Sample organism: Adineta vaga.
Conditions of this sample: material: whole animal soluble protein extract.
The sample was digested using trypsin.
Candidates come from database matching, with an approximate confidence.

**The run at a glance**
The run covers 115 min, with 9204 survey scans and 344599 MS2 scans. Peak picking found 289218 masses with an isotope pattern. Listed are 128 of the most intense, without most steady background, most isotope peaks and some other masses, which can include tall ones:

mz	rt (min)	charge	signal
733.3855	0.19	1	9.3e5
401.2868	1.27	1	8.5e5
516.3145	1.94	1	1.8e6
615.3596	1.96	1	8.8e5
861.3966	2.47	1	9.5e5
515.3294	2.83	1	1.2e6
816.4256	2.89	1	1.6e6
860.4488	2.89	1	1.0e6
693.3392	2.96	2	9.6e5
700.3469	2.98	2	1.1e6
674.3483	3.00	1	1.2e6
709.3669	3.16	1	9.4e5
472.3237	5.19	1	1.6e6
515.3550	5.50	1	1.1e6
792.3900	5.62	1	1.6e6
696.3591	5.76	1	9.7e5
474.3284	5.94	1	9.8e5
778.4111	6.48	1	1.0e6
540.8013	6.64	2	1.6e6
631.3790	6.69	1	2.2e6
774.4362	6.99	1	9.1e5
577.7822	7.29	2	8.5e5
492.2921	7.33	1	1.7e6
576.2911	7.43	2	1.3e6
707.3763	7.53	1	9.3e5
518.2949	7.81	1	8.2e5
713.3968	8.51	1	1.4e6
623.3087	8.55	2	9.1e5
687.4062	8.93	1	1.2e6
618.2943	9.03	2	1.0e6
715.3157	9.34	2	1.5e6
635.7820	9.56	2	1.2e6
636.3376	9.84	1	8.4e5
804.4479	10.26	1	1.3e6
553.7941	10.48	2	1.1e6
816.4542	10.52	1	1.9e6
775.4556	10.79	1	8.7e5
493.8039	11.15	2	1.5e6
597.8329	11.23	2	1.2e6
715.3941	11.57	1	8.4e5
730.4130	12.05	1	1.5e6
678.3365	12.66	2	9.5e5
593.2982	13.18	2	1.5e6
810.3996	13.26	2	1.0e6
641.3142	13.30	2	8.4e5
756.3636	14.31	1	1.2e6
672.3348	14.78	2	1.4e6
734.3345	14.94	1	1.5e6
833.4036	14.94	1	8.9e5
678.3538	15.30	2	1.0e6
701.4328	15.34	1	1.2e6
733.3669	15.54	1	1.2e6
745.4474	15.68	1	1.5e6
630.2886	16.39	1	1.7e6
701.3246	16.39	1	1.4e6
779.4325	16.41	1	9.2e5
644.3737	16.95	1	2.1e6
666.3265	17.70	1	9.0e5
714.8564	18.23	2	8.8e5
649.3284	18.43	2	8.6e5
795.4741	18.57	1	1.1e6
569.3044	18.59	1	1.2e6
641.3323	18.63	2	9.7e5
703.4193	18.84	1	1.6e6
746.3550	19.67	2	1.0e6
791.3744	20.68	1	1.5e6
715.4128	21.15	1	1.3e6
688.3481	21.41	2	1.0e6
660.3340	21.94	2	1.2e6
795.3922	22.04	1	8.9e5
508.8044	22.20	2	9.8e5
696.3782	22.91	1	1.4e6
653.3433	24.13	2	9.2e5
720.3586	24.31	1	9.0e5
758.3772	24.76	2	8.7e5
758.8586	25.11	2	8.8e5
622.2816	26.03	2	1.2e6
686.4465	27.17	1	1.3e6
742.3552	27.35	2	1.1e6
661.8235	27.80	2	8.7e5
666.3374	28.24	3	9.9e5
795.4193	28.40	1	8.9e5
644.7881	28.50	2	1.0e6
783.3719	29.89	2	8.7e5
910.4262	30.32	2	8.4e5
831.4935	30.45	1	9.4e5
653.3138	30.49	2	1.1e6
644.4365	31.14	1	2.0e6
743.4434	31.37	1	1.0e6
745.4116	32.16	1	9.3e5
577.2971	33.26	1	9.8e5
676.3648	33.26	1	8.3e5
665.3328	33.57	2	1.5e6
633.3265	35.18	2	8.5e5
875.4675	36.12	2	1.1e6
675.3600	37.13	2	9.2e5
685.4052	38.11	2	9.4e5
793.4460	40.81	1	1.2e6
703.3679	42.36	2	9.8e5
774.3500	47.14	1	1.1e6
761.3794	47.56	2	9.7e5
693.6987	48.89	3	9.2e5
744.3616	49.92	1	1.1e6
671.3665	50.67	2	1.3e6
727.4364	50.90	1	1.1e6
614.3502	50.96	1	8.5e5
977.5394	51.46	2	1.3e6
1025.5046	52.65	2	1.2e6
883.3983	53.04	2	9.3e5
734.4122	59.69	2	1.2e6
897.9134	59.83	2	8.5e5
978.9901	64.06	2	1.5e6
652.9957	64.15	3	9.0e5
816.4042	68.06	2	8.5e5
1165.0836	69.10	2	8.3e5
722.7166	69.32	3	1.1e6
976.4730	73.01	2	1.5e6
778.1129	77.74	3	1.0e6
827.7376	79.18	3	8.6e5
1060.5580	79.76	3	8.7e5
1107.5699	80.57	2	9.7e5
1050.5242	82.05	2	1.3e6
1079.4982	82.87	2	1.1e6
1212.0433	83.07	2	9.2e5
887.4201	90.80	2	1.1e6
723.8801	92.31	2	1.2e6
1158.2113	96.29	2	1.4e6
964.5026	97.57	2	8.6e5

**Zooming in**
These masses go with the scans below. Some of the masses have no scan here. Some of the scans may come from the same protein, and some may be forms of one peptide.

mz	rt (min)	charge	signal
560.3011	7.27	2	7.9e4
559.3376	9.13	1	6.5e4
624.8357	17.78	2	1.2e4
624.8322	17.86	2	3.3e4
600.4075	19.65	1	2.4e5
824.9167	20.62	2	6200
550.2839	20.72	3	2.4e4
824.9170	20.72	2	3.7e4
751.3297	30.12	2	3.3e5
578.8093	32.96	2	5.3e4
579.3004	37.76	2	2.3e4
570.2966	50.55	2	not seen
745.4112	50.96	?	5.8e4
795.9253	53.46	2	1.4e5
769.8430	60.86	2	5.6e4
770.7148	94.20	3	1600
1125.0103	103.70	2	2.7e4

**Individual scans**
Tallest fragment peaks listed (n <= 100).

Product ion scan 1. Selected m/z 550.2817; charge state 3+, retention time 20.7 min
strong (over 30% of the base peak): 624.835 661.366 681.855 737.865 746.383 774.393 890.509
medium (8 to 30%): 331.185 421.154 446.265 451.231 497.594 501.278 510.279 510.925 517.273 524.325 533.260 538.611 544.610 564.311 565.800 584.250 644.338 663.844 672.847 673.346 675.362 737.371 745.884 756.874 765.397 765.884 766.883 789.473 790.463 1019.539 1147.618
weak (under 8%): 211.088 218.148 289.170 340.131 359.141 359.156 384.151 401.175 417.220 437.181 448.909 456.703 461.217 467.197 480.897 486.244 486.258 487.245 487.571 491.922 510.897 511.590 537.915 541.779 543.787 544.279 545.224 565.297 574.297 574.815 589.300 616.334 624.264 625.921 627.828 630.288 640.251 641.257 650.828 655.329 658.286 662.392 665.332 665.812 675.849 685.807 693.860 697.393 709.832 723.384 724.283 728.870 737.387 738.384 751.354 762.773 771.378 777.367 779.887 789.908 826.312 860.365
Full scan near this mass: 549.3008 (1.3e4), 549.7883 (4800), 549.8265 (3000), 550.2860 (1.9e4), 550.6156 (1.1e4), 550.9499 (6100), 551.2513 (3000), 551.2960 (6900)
Rank 1: TGQNTQETKPLFER
Estimated confidence: firm, 98%
Fragment annotation:
ion	m/z
y5++	331.185
int. TQE	359.156
b4-NH3	384.151
b4	401.175
y3	451.231
y12+++	497.594
y8-H2O++	501.278
y8++	510.279
parent-H2O+++	544.279
parent-NH3+++	544.610
y4	564.311
y9-H2O++	565.297
y9-NH3++	565.800
y10++	624.835
b6	630.288
y5-NH3	644.338
y5	661.366
y11-H2O++	672.847
b12++	673.346
y11++	681.855
b13-H2O++	728.870
y12-NH3++	737.371
b13++	737.865
y12++	745.884
y13-H2O++	765.397
y13-NH3++	765.884
y13++	774.393
y6	789.473
b8	860.365
y7	890.509
y8	1019.539
y9	1147.618

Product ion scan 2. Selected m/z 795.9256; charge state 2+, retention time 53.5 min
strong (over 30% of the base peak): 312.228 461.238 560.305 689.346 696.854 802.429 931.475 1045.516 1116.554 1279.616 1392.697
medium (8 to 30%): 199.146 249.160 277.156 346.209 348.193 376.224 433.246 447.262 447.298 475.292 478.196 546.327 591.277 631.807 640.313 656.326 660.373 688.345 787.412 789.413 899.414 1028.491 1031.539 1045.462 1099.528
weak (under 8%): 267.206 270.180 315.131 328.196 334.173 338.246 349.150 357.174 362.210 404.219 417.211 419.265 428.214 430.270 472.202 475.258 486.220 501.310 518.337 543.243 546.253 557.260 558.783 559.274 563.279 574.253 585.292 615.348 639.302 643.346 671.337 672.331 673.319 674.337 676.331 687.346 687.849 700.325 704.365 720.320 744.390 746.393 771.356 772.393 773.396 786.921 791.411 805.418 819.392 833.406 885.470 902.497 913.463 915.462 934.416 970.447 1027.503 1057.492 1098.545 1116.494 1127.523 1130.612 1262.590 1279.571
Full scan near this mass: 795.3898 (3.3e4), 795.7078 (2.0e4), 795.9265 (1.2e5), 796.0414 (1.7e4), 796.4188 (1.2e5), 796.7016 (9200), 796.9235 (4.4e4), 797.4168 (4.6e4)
Rank 1: unassigned

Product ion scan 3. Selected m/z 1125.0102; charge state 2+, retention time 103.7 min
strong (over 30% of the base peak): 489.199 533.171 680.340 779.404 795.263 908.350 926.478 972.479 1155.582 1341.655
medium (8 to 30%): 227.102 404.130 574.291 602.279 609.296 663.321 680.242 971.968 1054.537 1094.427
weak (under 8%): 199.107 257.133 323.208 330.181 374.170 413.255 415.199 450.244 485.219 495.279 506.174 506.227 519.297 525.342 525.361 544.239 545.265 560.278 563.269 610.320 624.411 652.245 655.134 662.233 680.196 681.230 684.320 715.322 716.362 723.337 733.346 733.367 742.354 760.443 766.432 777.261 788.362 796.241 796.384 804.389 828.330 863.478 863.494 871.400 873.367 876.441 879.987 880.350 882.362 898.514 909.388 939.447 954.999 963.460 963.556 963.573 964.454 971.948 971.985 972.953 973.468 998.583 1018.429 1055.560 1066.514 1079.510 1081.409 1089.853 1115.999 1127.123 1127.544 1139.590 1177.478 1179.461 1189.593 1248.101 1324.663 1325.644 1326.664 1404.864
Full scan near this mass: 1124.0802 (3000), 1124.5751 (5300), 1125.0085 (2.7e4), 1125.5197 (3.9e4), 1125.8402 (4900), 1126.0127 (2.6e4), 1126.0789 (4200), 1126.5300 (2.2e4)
Rank 1: C[+39.9949]YPEFDIWTQFVADTFAR
Estimated confidence: fair, 75%
Other candidates: something else, speculative, 25%
Fragment annotation:
ion	m/z
int. PE-CO	199.107
int. PE	227.102
int. PEF	374.170
b3	404.130
int. DIW	415.199
int. PEFD	489.199
b4	533.171
int. PEFDI	602.279
y5	609.296
a5	652.245
b5-H2O	662.233
y6-NH3	663.321
b5	680.242
y6	680.340
b6-H2O	777.261
y7	779.404
int. PEFDIW	788.362
b6	795.263
a7	880.350
b7	908.350
y8	926.478
y16-NH3++	963.460
y16++	971.968
y9	1054.537
b8	1094.427
parent-H2O++	1115.999
y10	1155.582
b9-H2O	1177.478
y11	1341.655

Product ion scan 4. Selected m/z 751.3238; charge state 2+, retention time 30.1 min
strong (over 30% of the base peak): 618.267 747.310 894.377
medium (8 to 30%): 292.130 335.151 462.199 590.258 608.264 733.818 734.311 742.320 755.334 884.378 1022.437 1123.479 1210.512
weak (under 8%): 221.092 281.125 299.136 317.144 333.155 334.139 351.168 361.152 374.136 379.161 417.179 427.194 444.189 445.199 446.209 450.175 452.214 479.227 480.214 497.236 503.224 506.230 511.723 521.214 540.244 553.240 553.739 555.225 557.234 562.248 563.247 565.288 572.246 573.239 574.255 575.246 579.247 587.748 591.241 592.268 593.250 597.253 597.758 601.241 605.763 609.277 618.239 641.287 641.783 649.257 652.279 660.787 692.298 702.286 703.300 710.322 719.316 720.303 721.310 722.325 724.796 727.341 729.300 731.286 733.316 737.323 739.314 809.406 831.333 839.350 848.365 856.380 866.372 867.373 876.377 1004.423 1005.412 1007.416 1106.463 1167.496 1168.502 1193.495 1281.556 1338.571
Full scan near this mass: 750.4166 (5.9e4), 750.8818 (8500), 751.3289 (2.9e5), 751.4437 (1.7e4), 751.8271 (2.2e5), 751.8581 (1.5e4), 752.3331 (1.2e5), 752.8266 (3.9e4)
Rank 1: YGASTQFEPADC[+57.0215]R
Estimated confidence: firm, 99%
Fragment annotation:
ion	m/z
b2	221.092
b3	292.130
int. STQ-H2O	299.136
int. STQ	317.144
y2	335.151
a4	351.168
b4-H2O	361.152
b4	379.161
y3	450.175
a5	452.214
b5-H2O	462.199
b5	480.214
y8++	511.723
y4	521.214
y9-H2O++	553.240
y9-NH3++	553.739
y9++	562.248
b6-H2O	590.258
b6-NH3	591.241
y10-NH3++	597.253
y10-NH3++ iso1	597.758
y5-NH3	601.241
y10++	605.763
b6	608.264
y5	618.267
y11++	641.287
y12-H2O++	660.787
a7	727.341
y6-H2O	729.300
b7-H2O	737.323
parent-H2O++	742.320
y6	747.310
b7	755.334
a8	856.380
b8-H2O	866.372
y7-H2O	876.377
b8	884.378
y7	894.377
y8-H2O	1004.423
y8-NH3	1005.412
y8	1022.437
y9-NH3	1106.463
y9	1123.479
b11	1167.496
b11 iso1	1168.502
y10-NH3	1193.495
y10	1210.512
y11	1281.556
y12	1338.571

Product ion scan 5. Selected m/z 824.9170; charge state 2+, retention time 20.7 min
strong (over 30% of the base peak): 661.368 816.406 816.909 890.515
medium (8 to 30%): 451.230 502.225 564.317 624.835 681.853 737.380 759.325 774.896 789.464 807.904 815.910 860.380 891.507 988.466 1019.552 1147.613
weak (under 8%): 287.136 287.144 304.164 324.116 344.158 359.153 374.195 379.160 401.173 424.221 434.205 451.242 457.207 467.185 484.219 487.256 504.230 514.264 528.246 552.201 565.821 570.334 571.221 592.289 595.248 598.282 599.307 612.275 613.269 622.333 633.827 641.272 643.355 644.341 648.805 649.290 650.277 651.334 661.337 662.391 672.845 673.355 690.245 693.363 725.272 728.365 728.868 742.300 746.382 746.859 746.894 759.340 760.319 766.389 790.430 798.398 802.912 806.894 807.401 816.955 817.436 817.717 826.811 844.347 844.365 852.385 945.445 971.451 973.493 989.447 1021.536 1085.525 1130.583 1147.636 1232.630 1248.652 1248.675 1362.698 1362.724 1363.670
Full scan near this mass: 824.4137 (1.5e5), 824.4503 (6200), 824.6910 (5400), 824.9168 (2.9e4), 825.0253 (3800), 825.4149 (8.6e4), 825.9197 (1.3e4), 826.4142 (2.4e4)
Same neutral mass as scan 1, at another charge and at about the same time. The peaks in common include scan 1's y4, y5, y6, y7, y8, y9, y10++ and y11++.
Rank 1: TGQNTQETKPLFER
Estimated confidence: firm, 98%
Fragment annotation:
ion	m/z
b3	287.136
y2	304.164
int. QNT	344.158
b4	401.173
y3-NH3	434.205
y3	451.230
b5-H2O	484.219
int. QETK	487.256
b5	502.225
y4	564.317
b6-H2O	612.275
b6-NH3	613.269
y10++	624.835
y5-H2O	643.355
y5-NH3	644.341
y5	661.368
y11-H2O++	672.845
y11++	681.853
b13-H2O++	728.868
y12-NH3++	737.380
b7-NH3	742.300
b7	759.325
y6	789.464
parent-H2O++	815.910
parent-NH3++	816.406
parent-NH3++ iso1	816.909
b8	860.380
y7	890.515
b9-NH3	971.451
b9	988.466
y8	1019.552
b10	1085.525
y9-NH3	1130.583
y9	1147.613
y10	1248.652
y11	1362.698

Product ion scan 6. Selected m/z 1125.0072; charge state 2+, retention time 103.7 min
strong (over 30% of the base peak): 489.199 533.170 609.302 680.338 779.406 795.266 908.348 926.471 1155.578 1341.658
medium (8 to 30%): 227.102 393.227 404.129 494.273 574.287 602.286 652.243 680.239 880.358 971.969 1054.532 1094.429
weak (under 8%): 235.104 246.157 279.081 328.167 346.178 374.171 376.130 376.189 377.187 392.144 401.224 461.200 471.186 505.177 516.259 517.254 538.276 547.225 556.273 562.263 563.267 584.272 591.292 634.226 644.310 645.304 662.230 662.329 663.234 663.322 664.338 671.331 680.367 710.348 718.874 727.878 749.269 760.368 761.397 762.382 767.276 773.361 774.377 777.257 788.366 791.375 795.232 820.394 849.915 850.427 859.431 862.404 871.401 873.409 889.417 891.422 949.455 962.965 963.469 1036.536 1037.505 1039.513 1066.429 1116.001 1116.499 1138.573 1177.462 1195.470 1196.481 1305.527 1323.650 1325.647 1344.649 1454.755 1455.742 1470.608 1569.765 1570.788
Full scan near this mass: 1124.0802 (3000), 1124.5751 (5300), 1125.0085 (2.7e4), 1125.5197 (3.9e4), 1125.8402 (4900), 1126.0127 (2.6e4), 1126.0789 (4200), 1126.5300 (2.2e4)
Rank 1: C[+39.9949]YPEFDIWTQFVADTFAR
Estimated confidence: fair, 75%
Other candidates: something else, speculative, 25%
Fragment annotation:
ion	m/z
int. PE	227.102
y2	246.157
a2	279.081
int. PEF	374.171
a3	376.130
int. FDI	376.189
int. EFD	392.144
y3	393.227
b3	404.129
int. PEFD	489.199
y4	494.273
a4	505.177
b4	533.170
int. FDIW	562.263
y5-H2O	591.292
int. PEFDI	602.286
y5	609.302
a5	652.243
b5-H2O	662.230
y6-H2O	662.329
y11++	671.331
b5	680.239
y6	680.338
y12-H2O++	718.874
y12++	727.878
y7-H2O	761.397
y7-NH3	762.382
a6	767.276
b6-H2O	777.257
y7	779.406
int. PEFDIW	788.366
b6	795.266
y14-H2O++	849.915
a7	880.358
b7	908.348
y8	926.471
y16-H2O++	962.965
y16-NH3++	963.469
y16++	971.969
y9-H2O	1036.536
y9-NH3	1037.505
y9	1054.532
a8	1066.429
b8	1094.429
parent-H2O++	1116.001
parent-NH3++	1116.499
y10	1155.578
b9-H2O	1177.462
b9	1195.470
b9 iso1	1196.481
b10-H2O	1305.527
y11-H2O	1323.650
y11	1341.658
y12	1454.755
b11	1470.608
y13	1569.765

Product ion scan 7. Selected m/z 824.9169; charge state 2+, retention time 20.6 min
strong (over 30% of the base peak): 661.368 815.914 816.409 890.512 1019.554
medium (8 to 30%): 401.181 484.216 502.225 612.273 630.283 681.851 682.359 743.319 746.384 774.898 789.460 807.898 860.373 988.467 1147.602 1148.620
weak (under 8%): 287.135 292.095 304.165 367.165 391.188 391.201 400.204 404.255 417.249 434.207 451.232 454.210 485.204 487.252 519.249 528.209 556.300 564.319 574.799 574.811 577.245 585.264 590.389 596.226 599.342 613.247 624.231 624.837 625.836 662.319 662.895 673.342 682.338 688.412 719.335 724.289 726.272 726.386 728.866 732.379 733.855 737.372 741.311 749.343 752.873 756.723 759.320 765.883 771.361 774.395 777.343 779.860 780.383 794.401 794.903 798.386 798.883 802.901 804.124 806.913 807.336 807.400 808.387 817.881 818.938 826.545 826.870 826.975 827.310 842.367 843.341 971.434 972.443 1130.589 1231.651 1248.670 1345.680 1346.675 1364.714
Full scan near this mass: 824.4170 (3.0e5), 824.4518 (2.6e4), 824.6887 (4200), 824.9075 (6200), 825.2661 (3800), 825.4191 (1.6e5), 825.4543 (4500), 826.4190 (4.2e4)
Same precursor as scan 5 and at about the same time. Shared peaks include scan 5's y5, y6, y7, y8, y9, y10, y10++ and y11++.
Rank 1: TGQNTQETKPLFER
Estimated confidence: firm, 99%
Fragment annotation:
ion	m/z
b3	287.135
y2	304.165
b4	401.181
y3-NH3	434.207
y3	451.232
b5-H2O	484.216
b5-NH3	485.204
int. QETK	487.252
b5	502.225
y4	564.319
b6-H2O	612.273
b6-NH3	613.247
y10++	624.837
b6	630.283
y5	661.368
b12++	673.342
y11++	681.851
y11++ iso1	682.359
b13-H2O++	728.866
y12-NH3++	737.372
b7-H2O	741.311
b7	759.320
y13-NH3++	765.883
y13++	774.395
y6	789.460
parent-H2O++	815.914
parent-NH3++	816.409
b8-H2O	842.367
b8-NH3	843.341
b8	860.373
y7	890.512
b9-NH3	971.434
b9	988.467
y8	1019.554
y9-NH3	1130.589
y9	1147.602
y10-NH3	1231.651
y10	1248.670
b12	1345.680
b12 iso1	1346.675

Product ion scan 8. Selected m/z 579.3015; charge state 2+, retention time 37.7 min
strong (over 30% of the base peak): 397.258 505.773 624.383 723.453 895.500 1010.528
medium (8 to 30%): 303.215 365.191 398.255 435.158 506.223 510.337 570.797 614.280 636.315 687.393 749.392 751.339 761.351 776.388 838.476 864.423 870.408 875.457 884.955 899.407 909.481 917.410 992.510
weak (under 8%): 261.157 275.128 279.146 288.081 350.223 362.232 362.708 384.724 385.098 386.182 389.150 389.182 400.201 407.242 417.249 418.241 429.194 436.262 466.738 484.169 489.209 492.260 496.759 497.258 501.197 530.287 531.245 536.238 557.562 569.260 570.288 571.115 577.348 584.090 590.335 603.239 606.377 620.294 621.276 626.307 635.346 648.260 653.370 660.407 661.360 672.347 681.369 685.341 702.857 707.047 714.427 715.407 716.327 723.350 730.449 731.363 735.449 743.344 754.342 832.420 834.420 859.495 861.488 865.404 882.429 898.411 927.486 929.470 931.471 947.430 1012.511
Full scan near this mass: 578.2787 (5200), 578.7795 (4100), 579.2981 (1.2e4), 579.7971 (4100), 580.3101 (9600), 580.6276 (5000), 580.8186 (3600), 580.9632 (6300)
Rank 1: FN[+0.9840]GDVNIHLK
Estimated confidence: firm, 99%
Fragment annotation:
ion	m/z
int. N[+0.9840]GD	288.081
y6++	362.232
y3	397.258
b4	435.158
y9-H2O++	496.759
y9-NH3++	497.258
y9++	505.773
y4	510.337
parent-H2O++	570.288
parent-NH3++	570.797
y5	624.383
b6	648.260
y6	723.453
b7-H2O	743.344
b7	761.351
y7	838.476
a8	870.408
y8	895.500
b8	898.411
y9-H2O	992.510
y9	1010.528

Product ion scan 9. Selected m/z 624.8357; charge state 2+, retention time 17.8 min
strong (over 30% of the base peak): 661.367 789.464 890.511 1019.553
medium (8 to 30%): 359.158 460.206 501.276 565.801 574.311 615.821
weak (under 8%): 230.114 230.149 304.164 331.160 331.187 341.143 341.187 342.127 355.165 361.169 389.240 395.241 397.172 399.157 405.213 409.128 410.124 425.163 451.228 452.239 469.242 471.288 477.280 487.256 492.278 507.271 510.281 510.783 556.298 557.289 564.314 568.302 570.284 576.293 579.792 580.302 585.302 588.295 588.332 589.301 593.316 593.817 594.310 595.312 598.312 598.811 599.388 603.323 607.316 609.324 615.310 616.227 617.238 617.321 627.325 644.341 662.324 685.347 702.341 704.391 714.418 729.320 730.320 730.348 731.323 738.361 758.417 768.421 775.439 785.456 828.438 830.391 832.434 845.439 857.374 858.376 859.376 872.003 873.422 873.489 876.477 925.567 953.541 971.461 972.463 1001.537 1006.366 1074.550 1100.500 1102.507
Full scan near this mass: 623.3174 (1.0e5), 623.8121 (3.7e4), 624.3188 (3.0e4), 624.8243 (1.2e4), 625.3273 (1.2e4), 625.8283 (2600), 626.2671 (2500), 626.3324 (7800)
Against scan 7, this peptide measures about 400.16 Da lighter. The peaks in common include scan 7's y2, y3, y4, y5, y6, y7 and y8. Shifted by that mass, divided by the ion's charge: scan 7's b6 to 230.114 (b2 here), b7 to 359.158 (b3 here), b8 to 460.206 (b4 here), b9 to 588.295 (b5 here), y13++ to 574.311 (y9++ here).
Rank 1: TQETKPLFER
Estimated confidence: firm, 99%
Fragment annotation:
ion	m/z
b2	230.114
int. TK	230.149
y2	304.164
a3	331.160
y5++	331.187
b3-H2O	341.143
b3-NH3	342.127
b3	359.158
y6++	395.241
y3	451.228
b4	460.206
int. PLFE	487.256
y8-H2O++	501.276
y8++	510.281
y4	564.314
y9-NH3++	565.801
b5-H2O	570.284
y9++	574.311
b5	588.295
parent-H2O++	615.821
y5-NH3	644.341
y5	661.367
b6	685.347
y6	789.464
y7-NH3	873.489
y7	890.511
y8-H2O	1001.537
y8	1019.553
b9	1074.550

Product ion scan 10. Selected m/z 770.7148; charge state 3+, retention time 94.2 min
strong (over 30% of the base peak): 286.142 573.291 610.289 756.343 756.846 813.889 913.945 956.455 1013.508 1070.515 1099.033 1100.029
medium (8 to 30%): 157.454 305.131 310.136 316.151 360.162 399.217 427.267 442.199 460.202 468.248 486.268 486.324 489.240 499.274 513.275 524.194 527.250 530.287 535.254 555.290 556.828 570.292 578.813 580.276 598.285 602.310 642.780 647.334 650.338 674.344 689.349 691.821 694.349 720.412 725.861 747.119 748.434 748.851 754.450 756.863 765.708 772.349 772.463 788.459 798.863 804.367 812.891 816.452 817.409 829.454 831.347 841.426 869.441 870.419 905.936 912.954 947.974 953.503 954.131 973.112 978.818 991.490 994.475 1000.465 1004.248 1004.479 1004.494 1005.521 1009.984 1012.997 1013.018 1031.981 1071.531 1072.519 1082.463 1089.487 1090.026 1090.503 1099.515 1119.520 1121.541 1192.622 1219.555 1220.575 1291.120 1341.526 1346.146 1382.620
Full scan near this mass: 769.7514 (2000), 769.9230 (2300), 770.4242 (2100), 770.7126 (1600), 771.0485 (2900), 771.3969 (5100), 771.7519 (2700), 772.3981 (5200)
Rank 1: IGDLSSLLEYTNYFDEFKR
Estimated confidence: firm, 99%
Fragment annotation:
ion	m/z
b3	286.142
int. DLS	316.151
b4	399.217
b5-H2O	468.248
b6	573.291
y9++	610.289
y10++	691.821
y5	694.349
y11++	756.343
y11++ iso1	756.846
y12-NH3++	804.367
y12++	812.891
y6	841.426
y13++	869.441
y14++	912.954
y15++	956.455
y7	1004.479
y16-NH3++	1004.494
y16++	1012.997
y16++ iso1	1013.508
y17++	1070.515
y18-H2O++	1090.026
y18-NH3++	1090.503
y18++	1099.033
b11	1192.622
y9	1219.555
y10	1382.620

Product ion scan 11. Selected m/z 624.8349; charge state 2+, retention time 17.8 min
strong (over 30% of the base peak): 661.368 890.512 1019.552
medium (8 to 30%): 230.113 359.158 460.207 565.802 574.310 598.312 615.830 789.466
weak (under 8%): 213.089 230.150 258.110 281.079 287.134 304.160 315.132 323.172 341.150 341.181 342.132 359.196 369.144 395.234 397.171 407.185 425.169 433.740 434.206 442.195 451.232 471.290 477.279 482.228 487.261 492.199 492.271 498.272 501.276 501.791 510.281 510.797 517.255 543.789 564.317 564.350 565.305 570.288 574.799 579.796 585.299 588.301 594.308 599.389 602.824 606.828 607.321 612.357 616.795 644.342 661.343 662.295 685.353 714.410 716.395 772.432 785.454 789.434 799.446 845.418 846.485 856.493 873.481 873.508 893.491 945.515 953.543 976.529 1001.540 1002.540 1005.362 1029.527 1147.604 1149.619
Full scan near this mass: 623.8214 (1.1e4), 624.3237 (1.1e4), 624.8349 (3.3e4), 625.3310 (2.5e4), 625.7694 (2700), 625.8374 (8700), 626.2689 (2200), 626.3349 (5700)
The same precursor as scan 9 and at about the same time. Shared peaks include scan 9's y4, y5, y6, y6++, y7, y8, y8++ and y9++.
Rank 1: TQETKPLFER
Estimated confidence: firm, 99%
Fragment annotation:
ion	m/z
b2-NH3	213.089
b2	230.113
int. TK	230.150
int. QE	258.110
y2-NH3	287.134
y2	304.160
b3-H2O	341.150
int. ETK-H2O	341.181
b3-NH3	342.132
b3	359.158
int. ETK	359.196
y6++	395.234
y3-NH3	434.206
b4-H2O	442.195
y3	451.232
b4	460.207
y8-H2O++	501.276
y8++	510.281
y4	564.317
y9-H2O++	565.305
y9-NH3++	565.802
b5-H2O	570.288
y9++	574.310
b5	588.301
parent-H2O++	615.830
y5-NH3	644.342
y5	661.368
b6	685.353
y6-NH3	772.432
y6	789.466
y7-NH3	873.481
y7	890.512
b8	945.515
y8-H2O	1001.540
y8-NH3	1002.540
y8	1019.552
y9	1147.604

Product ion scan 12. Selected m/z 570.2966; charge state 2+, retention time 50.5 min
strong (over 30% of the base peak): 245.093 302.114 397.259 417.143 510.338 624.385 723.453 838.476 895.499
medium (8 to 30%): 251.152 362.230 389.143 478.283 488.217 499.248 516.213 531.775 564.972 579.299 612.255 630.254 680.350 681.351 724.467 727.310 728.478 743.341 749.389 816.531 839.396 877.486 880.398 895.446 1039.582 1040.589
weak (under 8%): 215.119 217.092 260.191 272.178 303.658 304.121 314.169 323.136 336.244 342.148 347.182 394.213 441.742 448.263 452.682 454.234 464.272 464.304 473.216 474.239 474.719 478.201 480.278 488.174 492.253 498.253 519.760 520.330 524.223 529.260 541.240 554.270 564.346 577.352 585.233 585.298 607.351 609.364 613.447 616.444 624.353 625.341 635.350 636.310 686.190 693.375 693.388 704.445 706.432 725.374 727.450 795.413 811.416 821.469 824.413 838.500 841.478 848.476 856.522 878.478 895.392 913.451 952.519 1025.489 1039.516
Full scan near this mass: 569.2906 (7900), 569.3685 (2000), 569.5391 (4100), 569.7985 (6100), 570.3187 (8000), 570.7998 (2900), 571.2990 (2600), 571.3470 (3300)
Relative to scan 8, this peptide measures about 18.01 Da lighter. Shared peaks include that scan's y3, y4, y5, y6, y6++, y7 and y8. Shifted by that mass: scan 8's b4 to 417.143, b6 to 630.254, b7 to 743.341, b8 to 880.398.
Rank 1: FN[-17.0265]GDVNIHLK
Estimated confidence: fair, 75%
Other candidates: something else, speculative, 25%
Fragment annotation:
ion	m/z
b2	245.093
int. IH	251.152
b3	302.114
y6++	362.230
y3	397.259
b4	417.143
a5	488.217
y4	510.338
b5	516.213
y5-NH3	607.351
y5	624.385
b6	630.254
y6-NH3	706.432
y6	723.453
b7	743.341
y7	838.476
y8-H2O	877.486
y8-NH3	878.478
b8	880.398
y8	895.499

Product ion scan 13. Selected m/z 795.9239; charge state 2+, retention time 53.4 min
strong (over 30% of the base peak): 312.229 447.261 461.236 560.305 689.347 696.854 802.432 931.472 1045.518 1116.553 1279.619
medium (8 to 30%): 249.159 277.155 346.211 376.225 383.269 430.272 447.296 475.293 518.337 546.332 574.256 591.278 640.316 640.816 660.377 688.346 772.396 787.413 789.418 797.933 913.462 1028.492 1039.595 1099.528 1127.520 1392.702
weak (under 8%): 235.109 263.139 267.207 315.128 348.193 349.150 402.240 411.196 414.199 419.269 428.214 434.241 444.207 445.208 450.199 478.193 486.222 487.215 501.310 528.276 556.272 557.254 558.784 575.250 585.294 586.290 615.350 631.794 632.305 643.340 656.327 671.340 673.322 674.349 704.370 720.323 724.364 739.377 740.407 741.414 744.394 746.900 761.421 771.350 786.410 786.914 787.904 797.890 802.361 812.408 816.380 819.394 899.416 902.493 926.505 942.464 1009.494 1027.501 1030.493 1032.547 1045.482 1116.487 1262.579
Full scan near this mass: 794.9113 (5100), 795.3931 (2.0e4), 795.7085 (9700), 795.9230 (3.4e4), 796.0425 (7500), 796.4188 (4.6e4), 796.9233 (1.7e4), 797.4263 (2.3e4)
Rank 1: not identified

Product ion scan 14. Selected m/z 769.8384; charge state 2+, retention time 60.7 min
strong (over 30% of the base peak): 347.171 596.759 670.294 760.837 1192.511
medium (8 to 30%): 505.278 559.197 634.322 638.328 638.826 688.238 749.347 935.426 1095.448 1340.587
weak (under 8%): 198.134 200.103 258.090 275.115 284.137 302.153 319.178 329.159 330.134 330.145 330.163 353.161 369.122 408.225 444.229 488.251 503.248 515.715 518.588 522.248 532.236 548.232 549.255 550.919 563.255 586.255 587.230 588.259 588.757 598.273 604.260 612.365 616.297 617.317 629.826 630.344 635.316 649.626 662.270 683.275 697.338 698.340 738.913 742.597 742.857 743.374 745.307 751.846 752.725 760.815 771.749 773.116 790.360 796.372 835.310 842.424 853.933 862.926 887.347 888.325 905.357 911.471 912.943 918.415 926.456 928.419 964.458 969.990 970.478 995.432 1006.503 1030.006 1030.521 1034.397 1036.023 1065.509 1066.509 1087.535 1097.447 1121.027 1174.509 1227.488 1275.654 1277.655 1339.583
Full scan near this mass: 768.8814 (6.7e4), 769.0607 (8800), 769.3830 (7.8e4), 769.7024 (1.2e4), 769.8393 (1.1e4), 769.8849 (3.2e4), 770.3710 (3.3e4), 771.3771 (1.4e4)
Rank 1: QAFPC[+57.0215]WDEPNFK
Estimated confidence: firm, 99%
Fragment annotation:
ion	m/z
b2	200.103
int. PC[+57.0215]	258.090
a3	319.178
b3-H2O	329.159
b3-NH3	330.145
b3	347.171
y3	408.225
b4	444.229
y4-NH3	488.251
y4	505.278
y8++	548.232
int. PC[+57.0215]WD	559.197
b5-H2O	586.255
b5-NH3	587.230
y9++	596.759
b5	604.260
y5	634.322
y10++	670.294
int. PC[+57.0215]WDE	688.238
y6	749.347
parent-H2O++	760.837
b7-H2O	887.347
b7-NH3	888.325
b7	905.357
y7-NH3	918.415
y7	935.426
b8	1034.397
y8	1095.448
y9-H2O	1174.509
y9	1192.511
b10-H2O	1227.488
y10	1339.583
y10 iso1	1340.587

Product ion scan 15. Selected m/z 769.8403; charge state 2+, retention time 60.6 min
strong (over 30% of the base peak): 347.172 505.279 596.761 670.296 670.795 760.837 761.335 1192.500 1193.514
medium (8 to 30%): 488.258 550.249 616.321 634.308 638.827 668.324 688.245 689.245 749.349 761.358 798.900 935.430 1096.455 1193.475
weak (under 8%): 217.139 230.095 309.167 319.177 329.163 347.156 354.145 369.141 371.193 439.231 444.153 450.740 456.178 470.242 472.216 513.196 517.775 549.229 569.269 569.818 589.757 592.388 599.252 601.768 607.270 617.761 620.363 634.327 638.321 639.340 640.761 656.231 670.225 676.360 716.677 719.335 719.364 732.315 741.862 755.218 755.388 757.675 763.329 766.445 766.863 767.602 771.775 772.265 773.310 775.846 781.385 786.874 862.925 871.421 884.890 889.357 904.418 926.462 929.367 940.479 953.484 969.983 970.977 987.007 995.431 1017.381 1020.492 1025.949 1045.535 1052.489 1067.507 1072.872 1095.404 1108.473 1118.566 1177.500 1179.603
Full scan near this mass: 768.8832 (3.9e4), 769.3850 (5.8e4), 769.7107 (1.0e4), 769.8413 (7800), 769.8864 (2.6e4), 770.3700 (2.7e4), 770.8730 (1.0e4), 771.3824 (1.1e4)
The same precursor as scan 14 and at about the same time. Shared peaks include scan 14's b3, y4, y5, y6, y7, y9++ and y10++.
Rank 1: QAFPC[+57.0215]WDEPNFK
Estimated confidence: firm, 99%
Fragment annotation:
ion	m/z
a3	319.177
b3-H2O	329.163
b3	347.172
y4	505.279
y9++	596.761
y5	634.327
y10++	670.296
y10++ iso1	670.795
int. PC[+57.0215]WDE	688.245
y6	749.349
parent-H2O++	760.837
parent-NH3++	761.335
b6-NH3	773.310
y7	935.430
b8-NH3	1017.381

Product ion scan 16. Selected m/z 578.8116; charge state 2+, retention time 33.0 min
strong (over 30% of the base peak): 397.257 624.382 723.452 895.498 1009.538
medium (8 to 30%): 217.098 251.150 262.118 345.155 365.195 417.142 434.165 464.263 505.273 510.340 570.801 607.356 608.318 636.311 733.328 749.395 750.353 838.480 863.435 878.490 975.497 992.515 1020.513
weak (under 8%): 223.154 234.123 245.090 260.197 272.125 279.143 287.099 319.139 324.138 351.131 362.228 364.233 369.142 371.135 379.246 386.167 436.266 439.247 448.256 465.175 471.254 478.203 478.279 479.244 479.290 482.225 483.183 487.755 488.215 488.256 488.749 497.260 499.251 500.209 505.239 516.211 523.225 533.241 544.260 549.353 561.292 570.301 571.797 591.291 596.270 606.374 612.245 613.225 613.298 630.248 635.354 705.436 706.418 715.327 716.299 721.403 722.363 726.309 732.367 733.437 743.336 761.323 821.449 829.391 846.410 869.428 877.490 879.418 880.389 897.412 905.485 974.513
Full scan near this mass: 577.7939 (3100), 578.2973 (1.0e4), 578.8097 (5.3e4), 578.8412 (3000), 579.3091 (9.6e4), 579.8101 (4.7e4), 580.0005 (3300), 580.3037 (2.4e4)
Relative to scan 8, this peptide measures about 0.98 Da lighter. The peaks in common include that scan's y3, y4, y5, y6, y6++, y7 and y8. Shifted by that mass, divided by the ion's charge: scan 8's b8 to 897.412, y9 to 1009.538, y9++ to 505.273.
Rank 1: FNGDVNIHLK
Estimated confidence: firm, 99%
Fragment annotation:
ion	m/z
int. IH-CO	223.154
a2	234.123
b2-NH3	245.090
int. IH	251.150
y2	260.197
b2	262.118
int. GDV	272.125
int. NGD	287.099
b3	319.139
y6++	362.228
int. IHL	364.233
int. NIH	365.195
y3-H2O	379.246
int. NGDV	386.167
y3	397.257
b4-NH3	417.142
b4	434.165
y8-H2O++	439.247
y8++	448.256
int. VNIH	464.263
int. NIHL	478.279
a5	505.239
y9++	505.273
y4	510.340
b5-NH3	516.211
b5	533.241
parent-NH3++	570.301
y5-NH3	607.356
y5	624.382
b6-NH3	630.248
y6-NH3	706.418
y6	723.452
b7-NH3	743.336
y7-NH3	821.449
y7	838.480
a8	869.428
y8-H2O	877.490
b8-H2O	879.418
b8-NH3	880.389
y8	895.498
b8	897.412
y9-NH3	992.515
y9	1009.538

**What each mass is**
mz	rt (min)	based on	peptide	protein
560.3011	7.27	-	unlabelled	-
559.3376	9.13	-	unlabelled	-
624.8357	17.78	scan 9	TQETKPLFER	Aminopeptidase (A0A815PX16)
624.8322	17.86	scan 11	TQETKPLFER	Aminopeptidase (A0A815PX16)
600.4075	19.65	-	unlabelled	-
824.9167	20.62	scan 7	TGQNTQETKPLFER	Aminopeptidase (A0A815PX16)
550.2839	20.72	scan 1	TGQNTQETKPLFER	Aminopeptidase (A0A815PX16)
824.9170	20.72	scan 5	TGQNTQETKPLFER	Aminopeptidase (A0A815PX16)
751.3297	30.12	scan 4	YGASTQFEPADC[+57.0215]R	Aminopeptidase (A0A815PX16)
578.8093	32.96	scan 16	FNGDVNIHLK	Aminopeptidase (A0A815PX16)
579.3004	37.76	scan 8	FN[+0.9840]GDVNIHLK	Aminopeptidase (A0A815PX16)
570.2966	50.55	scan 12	FN[-17.0265]GDVNIHLK (uncertain)	Aminopeptidase (A0A815PX16), if the peptide is right
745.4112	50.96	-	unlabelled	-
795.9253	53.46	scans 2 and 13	unlabelled	-
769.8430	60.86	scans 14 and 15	QAFPC[+57.0215]WDEPNFK	Aminopeptidase (A0A815PX16)
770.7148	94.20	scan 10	IGDLSSLLEYTNYFDEFKR	a variant or close relative of Aminopeptidase (A0A815PX16)
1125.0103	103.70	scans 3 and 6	C[+39.9949]YPEFDIWTQFVADTFAR (uncertain)	a variant or close relative of Aminopeptidase (A0A815PX16), if the peptide is right

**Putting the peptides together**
- Scans 1, 4, 5, 7, 8, 9, 10, 11, 14, 15 and 16: 6 peptides of Aminopeptidase (XAT740_LOCUS37109, A0A815PX16, Adineta ricciae) or of its close relatives. Scans 3, 6 and 12 may belong here too.